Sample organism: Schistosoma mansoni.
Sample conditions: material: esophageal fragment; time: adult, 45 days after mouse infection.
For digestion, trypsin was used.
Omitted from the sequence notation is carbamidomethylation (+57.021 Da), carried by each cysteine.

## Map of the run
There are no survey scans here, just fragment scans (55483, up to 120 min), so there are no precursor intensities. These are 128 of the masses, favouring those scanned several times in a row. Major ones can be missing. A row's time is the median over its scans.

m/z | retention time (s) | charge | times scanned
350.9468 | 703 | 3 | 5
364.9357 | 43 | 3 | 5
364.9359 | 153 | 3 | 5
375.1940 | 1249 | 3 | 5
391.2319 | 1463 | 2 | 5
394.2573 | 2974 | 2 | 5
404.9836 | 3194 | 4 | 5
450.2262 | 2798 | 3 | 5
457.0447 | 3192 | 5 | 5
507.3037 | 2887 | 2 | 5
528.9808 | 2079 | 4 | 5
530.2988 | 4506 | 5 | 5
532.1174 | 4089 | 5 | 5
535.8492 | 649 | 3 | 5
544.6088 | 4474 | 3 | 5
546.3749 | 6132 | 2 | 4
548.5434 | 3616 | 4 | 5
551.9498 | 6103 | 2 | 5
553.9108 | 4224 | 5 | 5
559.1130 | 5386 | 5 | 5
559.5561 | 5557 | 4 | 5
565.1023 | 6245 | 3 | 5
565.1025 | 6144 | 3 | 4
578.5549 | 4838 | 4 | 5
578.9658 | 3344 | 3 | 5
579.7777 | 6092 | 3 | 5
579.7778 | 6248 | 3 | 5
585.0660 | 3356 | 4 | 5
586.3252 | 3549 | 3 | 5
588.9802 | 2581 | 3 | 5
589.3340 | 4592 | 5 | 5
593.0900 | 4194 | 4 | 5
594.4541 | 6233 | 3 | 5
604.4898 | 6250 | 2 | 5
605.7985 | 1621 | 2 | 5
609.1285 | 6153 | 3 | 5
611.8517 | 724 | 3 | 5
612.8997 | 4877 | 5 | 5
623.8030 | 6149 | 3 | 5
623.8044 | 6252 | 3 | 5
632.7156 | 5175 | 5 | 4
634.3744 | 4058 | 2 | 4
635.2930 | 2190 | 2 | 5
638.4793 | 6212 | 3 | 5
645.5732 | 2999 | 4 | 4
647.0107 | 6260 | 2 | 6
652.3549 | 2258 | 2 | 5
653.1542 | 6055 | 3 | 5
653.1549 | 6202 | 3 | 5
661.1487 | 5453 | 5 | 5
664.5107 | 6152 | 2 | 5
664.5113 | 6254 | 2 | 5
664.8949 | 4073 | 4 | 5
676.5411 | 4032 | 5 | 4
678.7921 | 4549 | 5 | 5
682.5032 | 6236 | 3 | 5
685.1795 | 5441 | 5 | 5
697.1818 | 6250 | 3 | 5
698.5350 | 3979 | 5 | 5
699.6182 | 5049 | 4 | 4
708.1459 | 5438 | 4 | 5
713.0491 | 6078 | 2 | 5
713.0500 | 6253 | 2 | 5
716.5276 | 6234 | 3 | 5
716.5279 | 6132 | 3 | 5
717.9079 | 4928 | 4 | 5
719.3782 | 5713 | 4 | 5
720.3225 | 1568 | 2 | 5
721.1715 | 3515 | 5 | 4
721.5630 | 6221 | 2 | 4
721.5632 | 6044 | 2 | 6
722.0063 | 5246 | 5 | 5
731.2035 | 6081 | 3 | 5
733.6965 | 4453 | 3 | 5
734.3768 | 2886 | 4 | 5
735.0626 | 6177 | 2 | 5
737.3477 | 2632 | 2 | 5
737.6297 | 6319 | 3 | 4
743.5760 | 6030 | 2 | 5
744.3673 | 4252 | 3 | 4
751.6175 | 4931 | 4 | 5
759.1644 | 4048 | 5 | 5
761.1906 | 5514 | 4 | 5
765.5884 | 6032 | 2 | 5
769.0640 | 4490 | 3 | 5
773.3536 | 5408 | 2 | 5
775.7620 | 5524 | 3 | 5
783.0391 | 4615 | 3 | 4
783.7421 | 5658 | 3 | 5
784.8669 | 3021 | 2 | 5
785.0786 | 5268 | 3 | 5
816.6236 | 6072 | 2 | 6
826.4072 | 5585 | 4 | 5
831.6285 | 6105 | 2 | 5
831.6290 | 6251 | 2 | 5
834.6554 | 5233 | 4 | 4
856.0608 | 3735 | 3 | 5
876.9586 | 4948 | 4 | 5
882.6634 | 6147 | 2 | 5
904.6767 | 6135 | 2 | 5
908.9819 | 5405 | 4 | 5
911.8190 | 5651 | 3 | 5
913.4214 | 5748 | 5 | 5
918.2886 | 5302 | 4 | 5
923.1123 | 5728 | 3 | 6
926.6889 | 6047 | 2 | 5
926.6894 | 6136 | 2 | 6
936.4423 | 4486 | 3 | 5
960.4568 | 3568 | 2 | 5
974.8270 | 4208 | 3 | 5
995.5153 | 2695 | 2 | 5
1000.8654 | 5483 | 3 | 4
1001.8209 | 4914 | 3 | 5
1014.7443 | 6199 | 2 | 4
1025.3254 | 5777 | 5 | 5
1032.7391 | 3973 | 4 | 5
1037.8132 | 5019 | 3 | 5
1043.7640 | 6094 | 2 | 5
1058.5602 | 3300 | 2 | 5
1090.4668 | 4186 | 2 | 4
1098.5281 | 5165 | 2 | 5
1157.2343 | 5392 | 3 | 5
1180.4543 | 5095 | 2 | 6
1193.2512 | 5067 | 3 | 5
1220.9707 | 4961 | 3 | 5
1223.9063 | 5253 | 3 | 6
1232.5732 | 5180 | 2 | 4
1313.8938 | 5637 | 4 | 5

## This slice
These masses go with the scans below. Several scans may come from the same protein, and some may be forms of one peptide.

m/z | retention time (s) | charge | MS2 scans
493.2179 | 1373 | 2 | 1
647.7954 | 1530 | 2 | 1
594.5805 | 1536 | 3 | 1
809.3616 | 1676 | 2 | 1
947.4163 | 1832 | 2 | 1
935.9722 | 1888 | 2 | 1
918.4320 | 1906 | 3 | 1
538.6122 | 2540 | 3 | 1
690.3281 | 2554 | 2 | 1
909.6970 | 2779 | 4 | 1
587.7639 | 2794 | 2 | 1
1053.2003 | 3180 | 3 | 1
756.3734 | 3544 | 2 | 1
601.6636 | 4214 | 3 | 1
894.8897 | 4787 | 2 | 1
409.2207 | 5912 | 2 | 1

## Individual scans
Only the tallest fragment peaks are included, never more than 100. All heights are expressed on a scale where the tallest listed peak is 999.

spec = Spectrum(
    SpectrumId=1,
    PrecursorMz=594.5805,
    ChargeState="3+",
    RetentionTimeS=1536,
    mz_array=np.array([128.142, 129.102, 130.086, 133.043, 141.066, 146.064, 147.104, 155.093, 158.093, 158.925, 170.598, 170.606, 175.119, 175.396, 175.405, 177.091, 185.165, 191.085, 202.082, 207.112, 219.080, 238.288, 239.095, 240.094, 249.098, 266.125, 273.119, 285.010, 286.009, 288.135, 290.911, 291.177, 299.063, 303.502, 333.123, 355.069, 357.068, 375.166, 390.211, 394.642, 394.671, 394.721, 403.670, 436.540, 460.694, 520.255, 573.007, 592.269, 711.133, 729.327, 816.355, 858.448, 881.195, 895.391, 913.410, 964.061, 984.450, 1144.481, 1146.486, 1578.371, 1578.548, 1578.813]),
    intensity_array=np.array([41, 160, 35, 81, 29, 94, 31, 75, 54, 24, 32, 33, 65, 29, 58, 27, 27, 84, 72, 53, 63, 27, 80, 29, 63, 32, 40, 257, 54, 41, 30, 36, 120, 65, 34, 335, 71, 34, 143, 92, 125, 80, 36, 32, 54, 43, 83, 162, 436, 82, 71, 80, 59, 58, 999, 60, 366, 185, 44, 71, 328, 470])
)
Matched peaks:
m/z 175.119: y1 +R
m/z 390.211: y3 +TN
m/z 592.269: y5 +SD
m/z 729.327: y6 +H
m/z 816.355: y7 +S
m/z 913.410: y8 +P
m/z 984.450: y9 +A
m/z 1144.481: y10 +C
m/z 219.080: b2 +MS
m/z 333.123: b3 +N
m/z 158.093: y1-NH3
m/z 191.085: a2
m/z 273.119: internal SNA
m/z 133.043: C(cam) immonium
Peptide call: MSNASFCAPSHSDTNR - 99%
Source protein: HECT-type E3 ubiquitin transferase (A0A3Q0KSC8)

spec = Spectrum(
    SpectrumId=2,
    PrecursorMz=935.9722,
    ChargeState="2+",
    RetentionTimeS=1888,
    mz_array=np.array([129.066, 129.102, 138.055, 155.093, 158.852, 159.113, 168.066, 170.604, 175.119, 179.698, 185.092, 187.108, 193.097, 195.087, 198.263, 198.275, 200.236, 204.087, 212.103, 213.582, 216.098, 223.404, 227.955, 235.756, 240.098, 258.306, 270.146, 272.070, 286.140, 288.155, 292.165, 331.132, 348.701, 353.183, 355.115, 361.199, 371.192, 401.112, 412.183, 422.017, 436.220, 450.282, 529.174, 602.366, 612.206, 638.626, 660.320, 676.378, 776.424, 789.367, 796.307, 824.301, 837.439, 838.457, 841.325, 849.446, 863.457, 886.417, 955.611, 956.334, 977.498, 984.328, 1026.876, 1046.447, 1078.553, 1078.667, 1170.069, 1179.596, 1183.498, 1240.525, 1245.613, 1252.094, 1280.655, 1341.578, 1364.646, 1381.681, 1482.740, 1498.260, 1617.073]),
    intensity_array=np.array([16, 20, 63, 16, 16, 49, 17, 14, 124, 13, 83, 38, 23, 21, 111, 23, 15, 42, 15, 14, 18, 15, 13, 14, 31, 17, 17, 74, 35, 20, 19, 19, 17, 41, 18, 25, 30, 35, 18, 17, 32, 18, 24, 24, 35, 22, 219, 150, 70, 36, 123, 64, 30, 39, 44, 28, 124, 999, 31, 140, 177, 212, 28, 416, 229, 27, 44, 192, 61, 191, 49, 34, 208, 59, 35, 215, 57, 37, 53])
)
Matched peaks:
m/z 175.119: y1 +R
m/z 602.366: y6
m/z 776.424: y8 +SS
m/z 863.457: y9 +S
m/z 977.498: y10 +N
m/z 1078.553: y11 +T
m/z 1179.596: y12 +T
m/z 1280.655: y13 +T
m/z 1381.681: y14 +T
m/z 1482.740: y15 +T
m/z 187.108: b2 +SV
m/z 288.155: b3 +T
m/z 1364.646: y14-NH3
m/z 270.146: b3-H2O
m/z 371.192: b4-H2O
m/z 159.113: a2
Peptide call: SVTTTTTTTNSSSGGVTLR - 99%
Source protein: HECT-type E3 ubiquitin transferase (A0A3Q0KSC8)

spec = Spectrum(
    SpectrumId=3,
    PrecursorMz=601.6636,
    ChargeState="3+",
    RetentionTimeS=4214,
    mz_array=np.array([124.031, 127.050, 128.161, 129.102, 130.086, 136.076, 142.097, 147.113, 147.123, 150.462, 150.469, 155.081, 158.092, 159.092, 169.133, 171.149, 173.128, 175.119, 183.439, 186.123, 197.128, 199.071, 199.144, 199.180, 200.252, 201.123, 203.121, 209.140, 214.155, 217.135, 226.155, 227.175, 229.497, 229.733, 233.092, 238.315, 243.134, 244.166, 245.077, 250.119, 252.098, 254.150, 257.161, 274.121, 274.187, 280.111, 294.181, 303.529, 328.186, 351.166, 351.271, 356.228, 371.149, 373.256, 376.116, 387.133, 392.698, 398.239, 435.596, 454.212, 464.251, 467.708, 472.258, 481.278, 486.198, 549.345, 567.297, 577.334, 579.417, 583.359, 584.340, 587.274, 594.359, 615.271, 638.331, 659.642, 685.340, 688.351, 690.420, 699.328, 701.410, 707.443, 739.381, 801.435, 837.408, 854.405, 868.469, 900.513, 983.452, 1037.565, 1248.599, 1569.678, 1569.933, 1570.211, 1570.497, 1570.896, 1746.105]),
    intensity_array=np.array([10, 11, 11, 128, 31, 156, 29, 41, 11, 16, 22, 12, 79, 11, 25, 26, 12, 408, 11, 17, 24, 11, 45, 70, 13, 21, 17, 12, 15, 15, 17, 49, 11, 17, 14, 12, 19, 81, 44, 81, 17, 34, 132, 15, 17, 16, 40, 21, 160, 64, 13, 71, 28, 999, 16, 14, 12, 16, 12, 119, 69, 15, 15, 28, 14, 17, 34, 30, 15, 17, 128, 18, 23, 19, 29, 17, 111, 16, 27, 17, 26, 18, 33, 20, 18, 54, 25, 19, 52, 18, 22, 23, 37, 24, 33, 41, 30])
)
Matched peaks:
m/z 147.113: y1 +K
m/z 294.181: y2 +F
m/z 454.212: y3 +C
m/z 567.297: y4 +L
m/z 638.331: y5 +A
m/z 739.381: y6 +T
m/z 854.405: y7 +D
m/z 983.452: y8 +E
m/z 227.175: b2 +II
m/z 398.239: b4 +NG
m/z 594.359: b6 +PV
m/z 707.443: b7 +L
m/z 129.102: y1-H2O
m/z 130.086: y1-NH3
m/z 577.334: b6-NH3
m/z 690.420: b7-NH3
m/z 199.180: a2
Peptide call: IINGPVLIEDTALCFK - 90%
Source protein: Inosine triphosphate pyrophosphatase (A0A3Q0KGU1)

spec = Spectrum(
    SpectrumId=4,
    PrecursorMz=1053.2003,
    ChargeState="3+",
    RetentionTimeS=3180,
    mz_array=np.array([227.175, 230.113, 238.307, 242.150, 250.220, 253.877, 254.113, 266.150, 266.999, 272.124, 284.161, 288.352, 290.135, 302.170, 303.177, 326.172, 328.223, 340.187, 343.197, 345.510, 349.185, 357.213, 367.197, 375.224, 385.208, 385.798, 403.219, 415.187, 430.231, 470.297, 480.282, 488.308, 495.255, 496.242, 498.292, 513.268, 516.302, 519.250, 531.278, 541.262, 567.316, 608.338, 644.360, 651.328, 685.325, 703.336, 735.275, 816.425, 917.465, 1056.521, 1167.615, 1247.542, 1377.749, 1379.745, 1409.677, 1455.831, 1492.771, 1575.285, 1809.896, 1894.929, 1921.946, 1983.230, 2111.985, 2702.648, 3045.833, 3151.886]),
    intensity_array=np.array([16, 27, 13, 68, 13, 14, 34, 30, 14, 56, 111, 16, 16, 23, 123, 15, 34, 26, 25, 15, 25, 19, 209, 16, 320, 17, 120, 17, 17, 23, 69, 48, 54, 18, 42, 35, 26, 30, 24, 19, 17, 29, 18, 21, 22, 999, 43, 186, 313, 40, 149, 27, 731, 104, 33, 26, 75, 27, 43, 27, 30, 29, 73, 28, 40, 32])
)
Matched peaks:
m/z 303.177: y2 +QR
m/z 519.250: y4 +SE
m/z 703.336: y6 +PS
m/z 816.425: y7 +I
m/z 917.465: y8 +T
m/z 1167.615: y10 +LH
m/z 1377.749: y12 +PI
m/z 1492.771: y13 +D
m/z 1056.521: y19++
m/z 302.170: b3 +LTS
m/z 403.219: b4 +T
m/z 516.302: b5 +I
m/z 644.360: b6 +Q
m/z 415.187: y3-NH3
m/z 685.325: y6-H2O
m/z 284.161: b3-H2O
m/z 385.208: b4-H2O
m/z 498.292: b5-H2O
m/z 375.224: a4
m/z 488.308: a5
m/z 227.175: internal IL
m/z 230.113: internal QT
m/z 242.150: internal IQ
m/z 254.113: internal PSS-H2O
m/z 272.124: internal PSS
m/z 290.135: internal TST
m/z 326.172: internal DPI
m/z 343.197: internal TIQ
m/z 430.231: internal STIQ
Peptide call: LTSTIQTSTITDSTSQDPILHTIPSSEQR - 90%
Source protein: HECT-type E3 ubiquitin transferase (A0A3Q0KSC8)

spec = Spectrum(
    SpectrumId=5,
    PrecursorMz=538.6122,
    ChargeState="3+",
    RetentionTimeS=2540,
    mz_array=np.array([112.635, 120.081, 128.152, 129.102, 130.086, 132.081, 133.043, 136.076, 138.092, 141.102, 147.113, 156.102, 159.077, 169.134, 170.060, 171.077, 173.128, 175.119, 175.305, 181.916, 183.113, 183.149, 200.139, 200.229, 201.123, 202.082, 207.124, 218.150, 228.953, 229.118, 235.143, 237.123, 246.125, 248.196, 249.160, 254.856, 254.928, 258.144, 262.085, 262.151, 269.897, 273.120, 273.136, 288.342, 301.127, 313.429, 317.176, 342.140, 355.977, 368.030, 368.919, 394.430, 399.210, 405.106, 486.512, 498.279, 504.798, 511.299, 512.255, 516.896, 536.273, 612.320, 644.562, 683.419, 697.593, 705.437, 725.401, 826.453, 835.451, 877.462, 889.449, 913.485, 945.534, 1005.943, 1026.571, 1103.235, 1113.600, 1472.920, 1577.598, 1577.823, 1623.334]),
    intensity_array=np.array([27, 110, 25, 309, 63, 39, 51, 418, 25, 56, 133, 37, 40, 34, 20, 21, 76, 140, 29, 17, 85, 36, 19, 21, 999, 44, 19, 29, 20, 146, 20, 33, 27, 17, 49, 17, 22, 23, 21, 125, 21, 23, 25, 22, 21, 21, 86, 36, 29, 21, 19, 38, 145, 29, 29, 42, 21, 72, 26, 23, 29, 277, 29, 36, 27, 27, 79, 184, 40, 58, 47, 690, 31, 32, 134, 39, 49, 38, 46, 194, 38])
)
Matched peaks:
m/z 175.119: y1 +R
m/z 262.151: y2 +S
m/z 399.210: y3 +H
m/z 498.279: y4 +V
m/z 612.320: y5 +N
m/z 725.401: y6 +L
m/z 826.453: y7 +T
m/z 913.485: y8 +S
m/z 1026.571: y9 +L
m/z 1113.600: y10 +S
m/z 229.118: b2 +DL
m/z 201.123: a2
m/z 258.144: a3
m/z 159.077: internal GT
m/z 202.082: internal NS
m/z 273.120: internal GTN
Peptide call: DLGTNSLSTLNVHSR - 99%
Source protein: HECT-type E3 ubiquitin transferase (A0A3Q0KSC8)

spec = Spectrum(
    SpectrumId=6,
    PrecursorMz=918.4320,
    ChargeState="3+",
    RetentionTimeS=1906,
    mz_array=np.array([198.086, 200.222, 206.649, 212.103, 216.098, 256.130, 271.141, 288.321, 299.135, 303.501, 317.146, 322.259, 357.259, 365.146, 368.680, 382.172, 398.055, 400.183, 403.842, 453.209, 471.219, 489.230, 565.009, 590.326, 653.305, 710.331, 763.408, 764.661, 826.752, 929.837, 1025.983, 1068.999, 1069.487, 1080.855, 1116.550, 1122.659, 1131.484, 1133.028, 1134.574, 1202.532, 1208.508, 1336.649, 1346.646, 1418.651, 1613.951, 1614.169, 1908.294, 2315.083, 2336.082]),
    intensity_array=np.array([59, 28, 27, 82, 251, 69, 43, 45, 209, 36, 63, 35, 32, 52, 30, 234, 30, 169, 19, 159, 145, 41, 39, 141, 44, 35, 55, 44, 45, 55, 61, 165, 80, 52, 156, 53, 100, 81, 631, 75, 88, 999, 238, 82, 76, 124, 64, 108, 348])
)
Matched peaks:
m/z 590.326: y5
m/z 1134.574: y10
m/z 1346.646: y12 +PD
m/z 1068.999: y19++
m/z 1133.028: y20++ +Q
m/z 2336.082: y21 +A
m/z 216.098: b3 +SGA
m/z 317.146: b4 +T
m/z 489.230: b6 +TA
m/z 198.086: b3-H2O
m/z 299.135: b4-H2O
m/z 400.183: b5-H2O
m/z 471.219: b6-H2O
Peptide call: SGATTAQSANTCTRPDQSSLENSTIR - 90%
Source protein: HECT-type E3 ubiquitin transferase (A0A3Q0KSC8)

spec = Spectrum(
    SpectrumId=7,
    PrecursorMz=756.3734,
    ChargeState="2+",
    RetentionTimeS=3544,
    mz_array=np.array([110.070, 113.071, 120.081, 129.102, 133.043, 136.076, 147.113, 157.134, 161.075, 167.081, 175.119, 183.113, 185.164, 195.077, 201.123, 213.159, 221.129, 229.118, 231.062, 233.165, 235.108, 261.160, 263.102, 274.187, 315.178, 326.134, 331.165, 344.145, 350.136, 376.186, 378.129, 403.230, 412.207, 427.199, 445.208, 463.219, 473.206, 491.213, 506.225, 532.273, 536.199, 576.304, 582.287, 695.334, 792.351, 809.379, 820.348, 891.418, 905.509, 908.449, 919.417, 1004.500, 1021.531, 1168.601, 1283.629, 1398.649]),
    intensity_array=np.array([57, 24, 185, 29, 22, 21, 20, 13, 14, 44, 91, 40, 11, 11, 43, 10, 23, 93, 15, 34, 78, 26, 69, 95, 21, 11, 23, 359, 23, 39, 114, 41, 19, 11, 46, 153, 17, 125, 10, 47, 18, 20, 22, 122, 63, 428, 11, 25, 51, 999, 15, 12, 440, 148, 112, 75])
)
Matched peaks:
m/z 175.119: y1 +R
m/z 274.187: y2 +V
m/z 403.230: y3 +E
m/z 532.273: y4 +E
m/z 695.334: y5 +Y
m/z 809.379: y6 +N
m/z 908.449: y7 +V
m/z 1021.531: y8 +I
m/z 1168.601: y9 +F
m/z 1283.629: y10 +D
m/z 1398.649: y11 +D
m/z 229.118: b2 +LD
m/z 344.145: b3 +D
m/z 491.213: b4 +F
m/z 792.351: y6-NH3
m/z 891.418: y7-NH3
m/z 1004.500: y8-NH3
m/z 326.134: b3-H2O
m/z 473.206: b4-H2O
m/z 201.123: a2
m/z 463.219: a4
m/z 185.164: internal IV-CO
m/z 213.159: internal IV
m/z 231.062: internal DD
m/z 233.165: internal FI-CO
m/z 235.108: internal DF-CO
m/z 261.160: internal FI
m/z 263.102: internal DF
m/z 376.186: internal DFI
m/z 378.129: internal DDF
m/z 506.225: internal VNYE
m/z 536.199: internal NYEE
m/z 120.081: F immonium
m/z 136.076: Y immonium
Peptide call: LDDFIVNYEEVR - 99%
Source protein: Prominin (Prom) protein (G4VDS9)

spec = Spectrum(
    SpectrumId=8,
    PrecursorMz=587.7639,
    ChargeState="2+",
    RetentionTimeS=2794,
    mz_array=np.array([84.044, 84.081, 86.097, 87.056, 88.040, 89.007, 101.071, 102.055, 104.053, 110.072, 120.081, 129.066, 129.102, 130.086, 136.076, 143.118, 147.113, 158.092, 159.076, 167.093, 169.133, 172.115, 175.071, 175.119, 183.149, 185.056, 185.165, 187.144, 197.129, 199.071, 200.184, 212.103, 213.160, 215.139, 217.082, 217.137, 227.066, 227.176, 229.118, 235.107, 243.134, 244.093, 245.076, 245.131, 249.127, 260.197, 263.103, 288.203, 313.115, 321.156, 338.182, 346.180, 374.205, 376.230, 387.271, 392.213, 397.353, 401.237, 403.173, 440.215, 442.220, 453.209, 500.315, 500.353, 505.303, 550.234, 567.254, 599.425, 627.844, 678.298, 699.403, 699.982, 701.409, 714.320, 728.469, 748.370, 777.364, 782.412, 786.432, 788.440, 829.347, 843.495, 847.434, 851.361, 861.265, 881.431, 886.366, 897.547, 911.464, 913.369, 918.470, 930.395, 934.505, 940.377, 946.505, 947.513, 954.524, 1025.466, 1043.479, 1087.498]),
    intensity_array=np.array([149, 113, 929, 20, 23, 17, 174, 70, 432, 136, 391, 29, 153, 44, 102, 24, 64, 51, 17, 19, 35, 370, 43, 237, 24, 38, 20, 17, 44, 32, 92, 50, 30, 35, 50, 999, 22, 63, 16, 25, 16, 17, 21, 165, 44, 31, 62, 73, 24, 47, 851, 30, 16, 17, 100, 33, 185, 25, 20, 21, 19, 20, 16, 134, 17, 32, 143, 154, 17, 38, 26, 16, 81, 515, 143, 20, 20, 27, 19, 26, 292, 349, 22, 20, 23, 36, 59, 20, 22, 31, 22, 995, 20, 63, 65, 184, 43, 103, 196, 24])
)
Matched peaks:
m/z 175.119: y1 +R
m/z 338.182: y2 +Y
m/z 453.209: y3 +D
m/z 567.254: y4 +N
m/z 714.320: y5 +F
m/z 829.347: y6 +D
m/z 930.395: y7 +T
m/z 1043.479: y8 +L
m/z 245.131: b2 +ML
m/z 346.180: b3 +T
m/z 158.092: y1-NH3
m/z 321.156: y2-NH3
m/z 913.369: y7-NH3
m/z 1025.466: y8-H2O
m/z 217.137: a2
m/z 187.144: internal LT-CO
m/z 197.129: internal LT-H2O
m/z 199.071: internal TD-H2O
m/z 215.139: internal LT
m/z 217.082: internal TD
m/z 235.107: internal DF-CO
m/z 263.103: internal DF
m/z 86.097: L/I immonium
m/z 87.056: N immonium
m/z 88.040: D immonium
m/z 104.053: M immonium
m/z 120.081: F immonium
m/z 136.076: Y immonium
Peptide call: MLTDFNDYR - 99%
Source protein: Inosine triphosphate pyrophosphatase (A0A3Q0KGU1)

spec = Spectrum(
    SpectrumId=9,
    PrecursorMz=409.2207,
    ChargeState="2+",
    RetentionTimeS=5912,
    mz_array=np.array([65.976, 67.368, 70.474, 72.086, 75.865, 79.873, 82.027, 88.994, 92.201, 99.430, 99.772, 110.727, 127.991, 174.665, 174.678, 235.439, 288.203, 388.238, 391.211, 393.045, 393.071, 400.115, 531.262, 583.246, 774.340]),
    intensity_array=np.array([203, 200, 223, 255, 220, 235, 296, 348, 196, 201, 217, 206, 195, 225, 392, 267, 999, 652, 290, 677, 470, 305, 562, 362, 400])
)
Matched peaks: none made
Peptide call: no reliable match

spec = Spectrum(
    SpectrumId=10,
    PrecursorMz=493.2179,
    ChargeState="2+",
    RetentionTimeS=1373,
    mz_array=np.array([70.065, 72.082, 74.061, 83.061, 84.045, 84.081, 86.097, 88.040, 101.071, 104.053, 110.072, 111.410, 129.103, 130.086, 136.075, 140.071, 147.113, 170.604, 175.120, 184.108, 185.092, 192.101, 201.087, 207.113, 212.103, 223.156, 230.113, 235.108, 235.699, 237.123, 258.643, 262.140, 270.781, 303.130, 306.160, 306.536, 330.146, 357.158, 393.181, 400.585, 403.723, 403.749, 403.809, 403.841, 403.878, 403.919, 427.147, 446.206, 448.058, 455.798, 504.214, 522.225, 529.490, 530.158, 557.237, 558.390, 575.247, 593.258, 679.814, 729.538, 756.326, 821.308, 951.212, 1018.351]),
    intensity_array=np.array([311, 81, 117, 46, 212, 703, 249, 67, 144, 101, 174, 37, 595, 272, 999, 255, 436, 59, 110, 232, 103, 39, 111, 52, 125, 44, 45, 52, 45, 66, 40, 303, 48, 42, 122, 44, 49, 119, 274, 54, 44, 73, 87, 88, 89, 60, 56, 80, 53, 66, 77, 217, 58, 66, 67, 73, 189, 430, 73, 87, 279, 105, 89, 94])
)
Matched peaks:
m/z 147.113: y1 +K
m/z 262.140: y2 +D
m/z 522.225: y4 +EM
m/z 756.326: y6 +YA
m/z 230.113: b2 +QT
m/z 393.181: b3 +Y
m/z 593.258: b5 +AE
m/z 129.103: y1-H2O
m/z 130.086: y1-NH3
m/z 504.214: y4-H2O
m/z 212.103: b2-H2O
m/z 446.206: b4-H2O
m/z 575.247: b5-H2O
m/z 821.308: b7-H2O
m/z 101.071: a1
m/z 201.087: internal AE
m/z 207.113: internal YA-CO
m/z 235.108: internal YA
m/z 74.061: T immonium
m/z 84.045: E-H2O immonium
m/z 84.081: K-NH3 immonium
m/z 88.040: D immonium
m/z 104.053: M immonium
m/z 136.075: Y immonium
Peptide call: QTYAEMDK - 99%
Source protein: Inosine triphosphate pyrophosphatase (A0A3Q0KGU1)

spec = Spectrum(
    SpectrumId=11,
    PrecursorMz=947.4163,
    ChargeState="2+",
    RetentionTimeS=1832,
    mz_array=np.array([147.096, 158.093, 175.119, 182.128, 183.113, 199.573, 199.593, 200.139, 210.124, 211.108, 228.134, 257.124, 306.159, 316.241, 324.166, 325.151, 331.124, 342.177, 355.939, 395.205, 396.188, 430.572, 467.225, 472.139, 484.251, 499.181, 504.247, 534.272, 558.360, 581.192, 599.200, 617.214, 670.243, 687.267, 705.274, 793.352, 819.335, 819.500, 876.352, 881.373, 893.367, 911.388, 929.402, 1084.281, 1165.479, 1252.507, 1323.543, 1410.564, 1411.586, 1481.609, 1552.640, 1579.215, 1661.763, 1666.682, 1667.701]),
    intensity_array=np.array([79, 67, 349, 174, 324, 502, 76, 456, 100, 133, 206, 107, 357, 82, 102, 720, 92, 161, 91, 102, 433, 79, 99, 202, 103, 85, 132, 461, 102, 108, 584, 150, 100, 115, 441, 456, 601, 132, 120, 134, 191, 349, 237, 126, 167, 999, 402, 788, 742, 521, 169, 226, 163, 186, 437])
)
Matched peaks:
m/z 175.119: y1 +R
m/z 306.159: y2 +M
m/z 534.272: y4 +VE
m/z 793.352: y7 +SGD
m/z 1165.479: y10 +NEE
m/z 1252.507: y11 +S
m/z 1323.543: y12 +A
m/z 1410.564: y13 +S
m/z 1481.609: y14 +A
m/z 1552.640: y15 +A
m/z 1666.682: y16 +N
m/z 228.134: b2 +QV
m/z 342.177: b3 +N
m/z 484.251: b5 +AA
m/z 158.093: y1-NH3
m/z 210.124: b2-H2O
m/z 211.108: b2-NH3
m/z 324.166: b3-H2O
m/z 325.151: b3-NH3
m/z 395.205: b4-H2O
m/z 396.188: b4-NH3
m/z 467.225: b5-NH3
m/z 200.139: a2
m/z 257.124: internal NAA
m/z 331.124: internal SNE
Peptide call: QVNAASASNEESGDVEMR - 99%
Source protein: HECT-type E3 ubiquitin transferase (A0A3Q0KSC8)

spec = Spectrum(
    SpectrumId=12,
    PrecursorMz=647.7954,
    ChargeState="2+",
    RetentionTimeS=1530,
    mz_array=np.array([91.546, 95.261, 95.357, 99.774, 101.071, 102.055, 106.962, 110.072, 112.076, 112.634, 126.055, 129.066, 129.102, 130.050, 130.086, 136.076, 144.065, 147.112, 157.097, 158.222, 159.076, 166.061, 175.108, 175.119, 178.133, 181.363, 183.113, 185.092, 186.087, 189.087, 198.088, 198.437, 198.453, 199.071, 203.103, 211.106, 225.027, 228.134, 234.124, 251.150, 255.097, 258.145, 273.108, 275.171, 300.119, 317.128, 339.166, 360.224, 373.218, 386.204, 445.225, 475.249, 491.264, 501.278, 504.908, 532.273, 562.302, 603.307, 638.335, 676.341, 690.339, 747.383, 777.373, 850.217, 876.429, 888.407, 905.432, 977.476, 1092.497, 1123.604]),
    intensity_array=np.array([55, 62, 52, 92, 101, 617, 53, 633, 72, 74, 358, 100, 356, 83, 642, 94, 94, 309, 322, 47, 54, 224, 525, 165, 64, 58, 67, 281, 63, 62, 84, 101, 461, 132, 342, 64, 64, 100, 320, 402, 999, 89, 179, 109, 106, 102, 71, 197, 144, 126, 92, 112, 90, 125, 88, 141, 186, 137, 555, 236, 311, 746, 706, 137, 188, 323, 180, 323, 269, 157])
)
Matched peaks:
m/z 147.112: y1 +K
m/z 360.224: y3 +NV
m/z 491.264: y4 +M
m/z 562.302: y5 +A
m/z 676.341: y6 +N
m/z 747.383: y7 +A
m/z 876.429: y8 +E
m/z 977.476: y9 +T
m/z 1092.497: y10 +D
m/z 203.103: b2 +TT
m/z 129.102: y1-H2O
m/z 130.086: y1-NH3
m/z 185.092: b2-H2O
m/z 300.119: b3-H2O
m/z 175.108: a2
m/z 317.128: internal NAM
m/z 102.055: E immonium
Peptide call: TTDTEANAMNVK - 90%
Source protein: HECT-type E3 ubiquitin transferase (A0A3Q0KSC8)

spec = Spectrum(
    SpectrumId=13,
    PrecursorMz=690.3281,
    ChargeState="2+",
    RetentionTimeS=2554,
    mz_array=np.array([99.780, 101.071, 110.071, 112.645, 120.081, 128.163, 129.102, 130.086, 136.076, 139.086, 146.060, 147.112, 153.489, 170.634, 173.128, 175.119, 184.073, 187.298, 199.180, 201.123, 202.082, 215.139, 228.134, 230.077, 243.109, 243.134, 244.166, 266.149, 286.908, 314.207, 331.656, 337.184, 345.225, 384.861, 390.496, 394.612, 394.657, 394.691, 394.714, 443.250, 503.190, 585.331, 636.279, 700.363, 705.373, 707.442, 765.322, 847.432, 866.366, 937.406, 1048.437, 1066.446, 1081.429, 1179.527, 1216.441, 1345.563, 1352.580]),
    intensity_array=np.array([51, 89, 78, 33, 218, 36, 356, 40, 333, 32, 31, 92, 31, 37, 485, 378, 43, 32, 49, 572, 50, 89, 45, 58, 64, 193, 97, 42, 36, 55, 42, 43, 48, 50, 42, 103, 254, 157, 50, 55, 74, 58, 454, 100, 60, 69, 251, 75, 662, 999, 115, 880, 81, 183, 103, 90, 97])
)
Matched peaks:
m/z 175.119: y1 +R
m/z 636.279: y5
m/z 765.322: y6 +E
m/z 866.366: y7 +T
m/z 937.406: y8 +A
m/z 1066.446: y9 +E
m/z 1179.527: y10 +I
m/z 201.123: b2 +SL
m/z 314.207: b3 +I
m/z 443.250: b4 +E
m/z 1048.437: y9-H2O
m/z 173.128: a2
m/z 215.139: internal IE-CO
m/z 243.134: internal IE
m/z 101.071: Q immonium
Peptide call: SLIEATESMQDR - 99%
Source protein: Prominin (Prom) protein (G4VDS9)

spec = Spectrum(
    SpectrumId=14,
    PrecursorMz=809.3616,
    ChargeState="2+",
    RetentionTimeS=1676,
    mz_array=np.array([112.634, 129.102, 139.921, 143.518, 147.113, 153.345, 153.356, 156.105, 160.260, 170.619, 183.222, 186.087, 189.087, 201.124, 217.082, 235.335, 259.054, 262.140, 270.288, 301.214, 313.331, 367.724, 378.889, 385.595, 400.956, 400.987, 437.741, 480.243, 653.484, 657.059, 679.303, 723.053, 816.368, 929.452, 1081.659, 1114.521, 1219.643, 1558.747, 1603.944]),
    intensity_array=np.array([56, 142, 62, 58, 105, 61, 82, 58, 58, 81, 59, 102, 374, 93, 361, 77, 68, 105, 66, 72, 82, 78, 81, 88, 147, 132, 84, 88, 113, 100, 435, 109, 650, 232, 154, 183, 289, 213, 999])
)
Matched peaks:
m/z 147.113: y1 +K
m/z 262.140: y2 +D
m/z 679.303: y6
m/z 816.368: y7 +H
m/z 929.452: y8 +I
m/z 1114.521: y10 +NA
m/z 217.082: b2 +SE
m/z 129.102: y1-H2O
m/z 189.087: a2
Peptide call: SEESANAIHSSGWDK - 99%
Source protein: HECT-type E3 ubiquitin transferase (A0A3Q0KSC8)

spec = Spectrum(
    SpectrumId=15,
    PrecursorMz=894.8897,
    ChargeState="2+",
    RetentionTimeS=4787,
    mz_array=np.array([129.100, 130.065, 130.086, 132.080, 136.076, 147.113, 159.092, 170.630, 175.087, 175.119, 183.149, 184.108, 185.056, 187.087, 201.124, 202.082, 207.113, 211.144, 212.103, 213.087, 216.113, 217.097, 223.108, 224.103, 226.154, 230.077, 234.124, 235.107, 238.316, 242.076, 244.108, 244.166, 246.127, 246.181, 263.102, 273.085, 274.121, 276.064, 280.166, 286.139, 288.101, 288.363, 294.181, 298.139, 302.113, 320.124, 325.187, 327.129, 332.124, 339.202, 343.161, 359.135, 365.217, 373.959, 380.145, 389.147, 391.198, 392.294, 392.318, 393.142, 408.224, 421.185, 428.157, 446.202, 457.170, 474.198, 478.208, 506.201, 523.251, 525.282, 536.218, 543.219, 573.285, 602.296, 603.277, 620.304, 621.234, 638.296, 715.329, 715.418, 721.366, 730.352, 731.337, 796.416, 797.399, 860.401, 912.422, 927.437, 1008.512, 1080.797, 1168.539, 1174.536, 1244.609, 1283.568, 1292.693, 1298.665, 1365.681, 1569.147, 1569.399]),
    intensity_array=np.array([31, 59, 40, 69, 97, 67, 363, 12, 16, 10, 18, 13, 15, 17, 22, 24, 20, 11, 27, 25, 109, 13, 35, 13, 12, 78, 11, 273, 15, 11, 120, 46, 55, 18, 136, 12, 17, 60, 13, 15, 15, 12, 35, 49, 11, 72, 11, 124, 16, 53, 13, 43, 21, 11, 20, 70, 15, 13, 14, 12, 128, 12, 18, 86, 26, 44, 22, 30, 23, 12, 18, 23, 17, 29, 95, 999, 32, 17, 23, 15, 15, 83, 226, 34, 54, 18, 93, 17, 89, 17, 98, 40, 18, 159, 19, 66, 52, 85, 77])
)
Matched peaks:
m/z 147.113: y1 +K
m/z 294.181: y2 +F
m/z 408.224: y3 +N
m/z 523.251: y4 +D
m/z 620.304: y5 +P
m/z 1008.512: y8 +IFQ
m/z 1168.539: y9 +C
m/z 1283.568: y10 +D
m/z 263.102: b2 +DF
m/z 320.124: b3 +G
m/z 506.201: b4 +W
m/z 621.234: b5 +D
m/z 130.086: y1-NH3
m/z 391.198: y3-NH3
m/z 602.296: y5-H2O
m/z 603.277: y5-NH3
m/z 730.352: y6-H2O
m/z 731.337: y6-NH3
m/z 302.113: b3-H2O
m/z 235.107: a2
m/z 478.208: a4
m/z 202.082: internal DN-CO
m/z 213.087: internal PD
m/z 216.113: internal GW-CO
m/z 230.077: internal DN
m/z 244.108: internal GW
m/z 246.127: internal CI-CO
m/z 274.121: internal CI
m/z 276.064: internal DC
m/z 327.129: internal PDN
m/z 359.135: internal GWD
m/z 389.147: internal DCI
m/z 474.198: internal PDNF
m/z 536.218: internal DCIF
m/z 159.092: W immonium
Peptide call: DFGWDCIFQPDNFK - 99%
Source protein: Inosine triphosphate pyrophosphatase (A0A3Q0KGU1)

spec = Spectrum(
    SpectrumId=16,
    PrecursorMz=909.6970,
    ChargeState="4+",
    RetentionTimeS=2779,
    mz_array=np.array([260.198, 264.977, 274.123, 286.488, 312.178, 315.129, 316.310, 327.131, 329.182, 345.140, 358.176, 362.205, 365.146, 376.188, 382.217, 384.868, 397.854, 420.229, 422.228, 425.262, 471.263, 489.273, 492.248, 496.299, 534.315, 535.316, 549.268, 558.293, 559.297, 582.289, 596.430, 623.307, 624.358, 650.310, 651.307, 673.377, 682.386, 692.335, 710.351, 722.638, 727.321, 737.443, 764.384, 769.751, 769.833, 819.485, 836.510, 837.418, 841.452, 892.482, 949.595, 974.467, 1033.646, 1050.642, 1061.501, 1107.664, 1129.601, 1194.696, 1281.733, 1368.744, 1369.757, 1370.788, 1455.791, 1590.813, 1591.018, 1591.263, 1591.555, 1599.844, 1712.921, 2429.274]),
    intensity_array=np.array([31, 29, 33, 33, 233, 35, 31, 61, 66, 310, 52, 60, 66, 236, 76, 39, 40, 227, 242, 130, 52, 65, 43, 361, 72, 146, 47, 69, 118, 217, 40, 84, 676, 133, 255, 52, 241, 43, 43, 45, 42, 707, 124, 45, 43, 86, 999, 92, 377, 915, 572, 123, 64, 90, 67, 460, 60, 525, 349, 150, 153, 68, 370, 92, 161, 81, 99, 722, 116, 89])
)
Matched peaks:
m/z 312.178: y2 +HR
m/z 425.262: y3 +L
m/z 496.299: y4 +A
m/z 624.358: y5 +Q
m/z 737.443: y6 +L
m/z 836.510: y7 +V
m/z 949.595: y8 +I
m/z 1050.642: y9 +T
m/z 1107.664: y10 +G
m/z 1194.696: y11 +S
m/z 1281.733: y12 +S
m/z 1455.791: y14 +SS
m/z 1599.844: y16 +GS
m/z 1712.921: y17 +L
m/z 345.140: b3 +SEQ
m/z 819.485: y7-NH3
m/z 327.131: b3-H2O
Peptide call: SEQPPGPSSVSQHSSSSEQLGSSSSSGTIVLQALHR - 90%
Source protein: HECT-type E3 ubiquitin transferase (A0A3Q0KSC8)

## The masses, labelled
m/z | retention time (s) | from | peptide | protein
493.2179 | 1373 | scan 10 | QTYAEMDK | Inosine triphosphate pyrophosphatase (A0A3Q0KGU1)
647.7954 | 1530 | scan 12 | TTDTEANAMNVK | HECT-type E3 ubiquitin transferase (A0A3Q0KSC8)
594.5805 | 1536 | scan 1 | MSNASFCAPSHSDTNR | HECT-type E3 ubiquitin transferase (A0A3Q0KSC8)
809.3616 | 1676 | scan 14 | SEESANAIHSSGWDK | HECT-type E3 ubiquitin transferase (A0A3Q0KSC8)
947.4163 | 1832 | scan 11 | QVNAASASNEESGDVEMR | HECT-type E3 ubiquitin transferase (A0A3Q0KSC8)
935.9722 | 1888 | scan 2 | SVTTTTTTTNSSSGGVTLR | HECT-type E3 ubiquitin transferase (A0A3Q0KSC8)
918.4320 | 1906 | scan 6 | SGATTAQSANTCTRPDQSSLENSTIR | HECT-type E3 ubiquitin transferase (A0A3Q0KSC8)
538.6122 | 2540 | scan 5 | DLGTNSLSTLNVHSR | HECT-type E3 ubiquitin transferase (A0A3Q0KSC8)
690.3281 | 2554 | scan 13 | SLIEATESMQDR | Prominin (Prom) protein (G4VDS9)
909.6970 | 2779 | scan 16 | SEQPPGPSSVSQHSSSSEQLGSSSSSGTIVLQALHR | HECT-type E3 ubiquitin transferase (A0A3Q0KSC8)
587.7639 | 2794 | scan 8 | MLTDFNDYR | Inosine triphosphate pyrophosphatase (A0A3Q0KGU1)
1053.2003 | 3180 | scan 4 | LTSTIQTSTITDSTSQDPILHTIPSSEQR | HECT-type E3 ubiquitin transferase (A0A3Q0KSC8)
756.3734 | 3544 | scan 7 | LDDFIVNYEEVR | Prominin (Prom) protein (G4VDS9)
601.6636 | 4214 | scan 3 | IINGPVLIEDTALCFK | Inosine triphosphate pyrophosphatase (A0A3Q0KGU1)
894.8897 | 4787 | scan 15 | DFGWDCIFQPDNFK | Inosine triphosphate pyrophosphatase (A0A3Q0KGU1)
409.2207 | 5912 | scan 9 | unknown | -

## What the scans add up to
- Scans 1, 2, 4, 5, 6, 11, 12, 14 and 16: 9 peptides of HECT-type E3 ubiquitin transferase (A0A3Q0KSC8). These scans cover residues 180-215, 1266-1293, 1351-1365, 1767-1785, 2221-2246, 2469-2515 and 2864-2878 of its 4895 residues.
- Scans 3, 8, 10 and 15: 4 peptides of Inosine triphosphate pyrophosphatase (A0A3Q0KGU1). These scans cover residues 58-73, 98-106 and 142-163 of its 189 residues.
- Scans 7 and 13: 2 peptides of Prominin (Prom) protein (G4VDS9). These scans cover residues 234-245 and 653-664 of its 904 residues.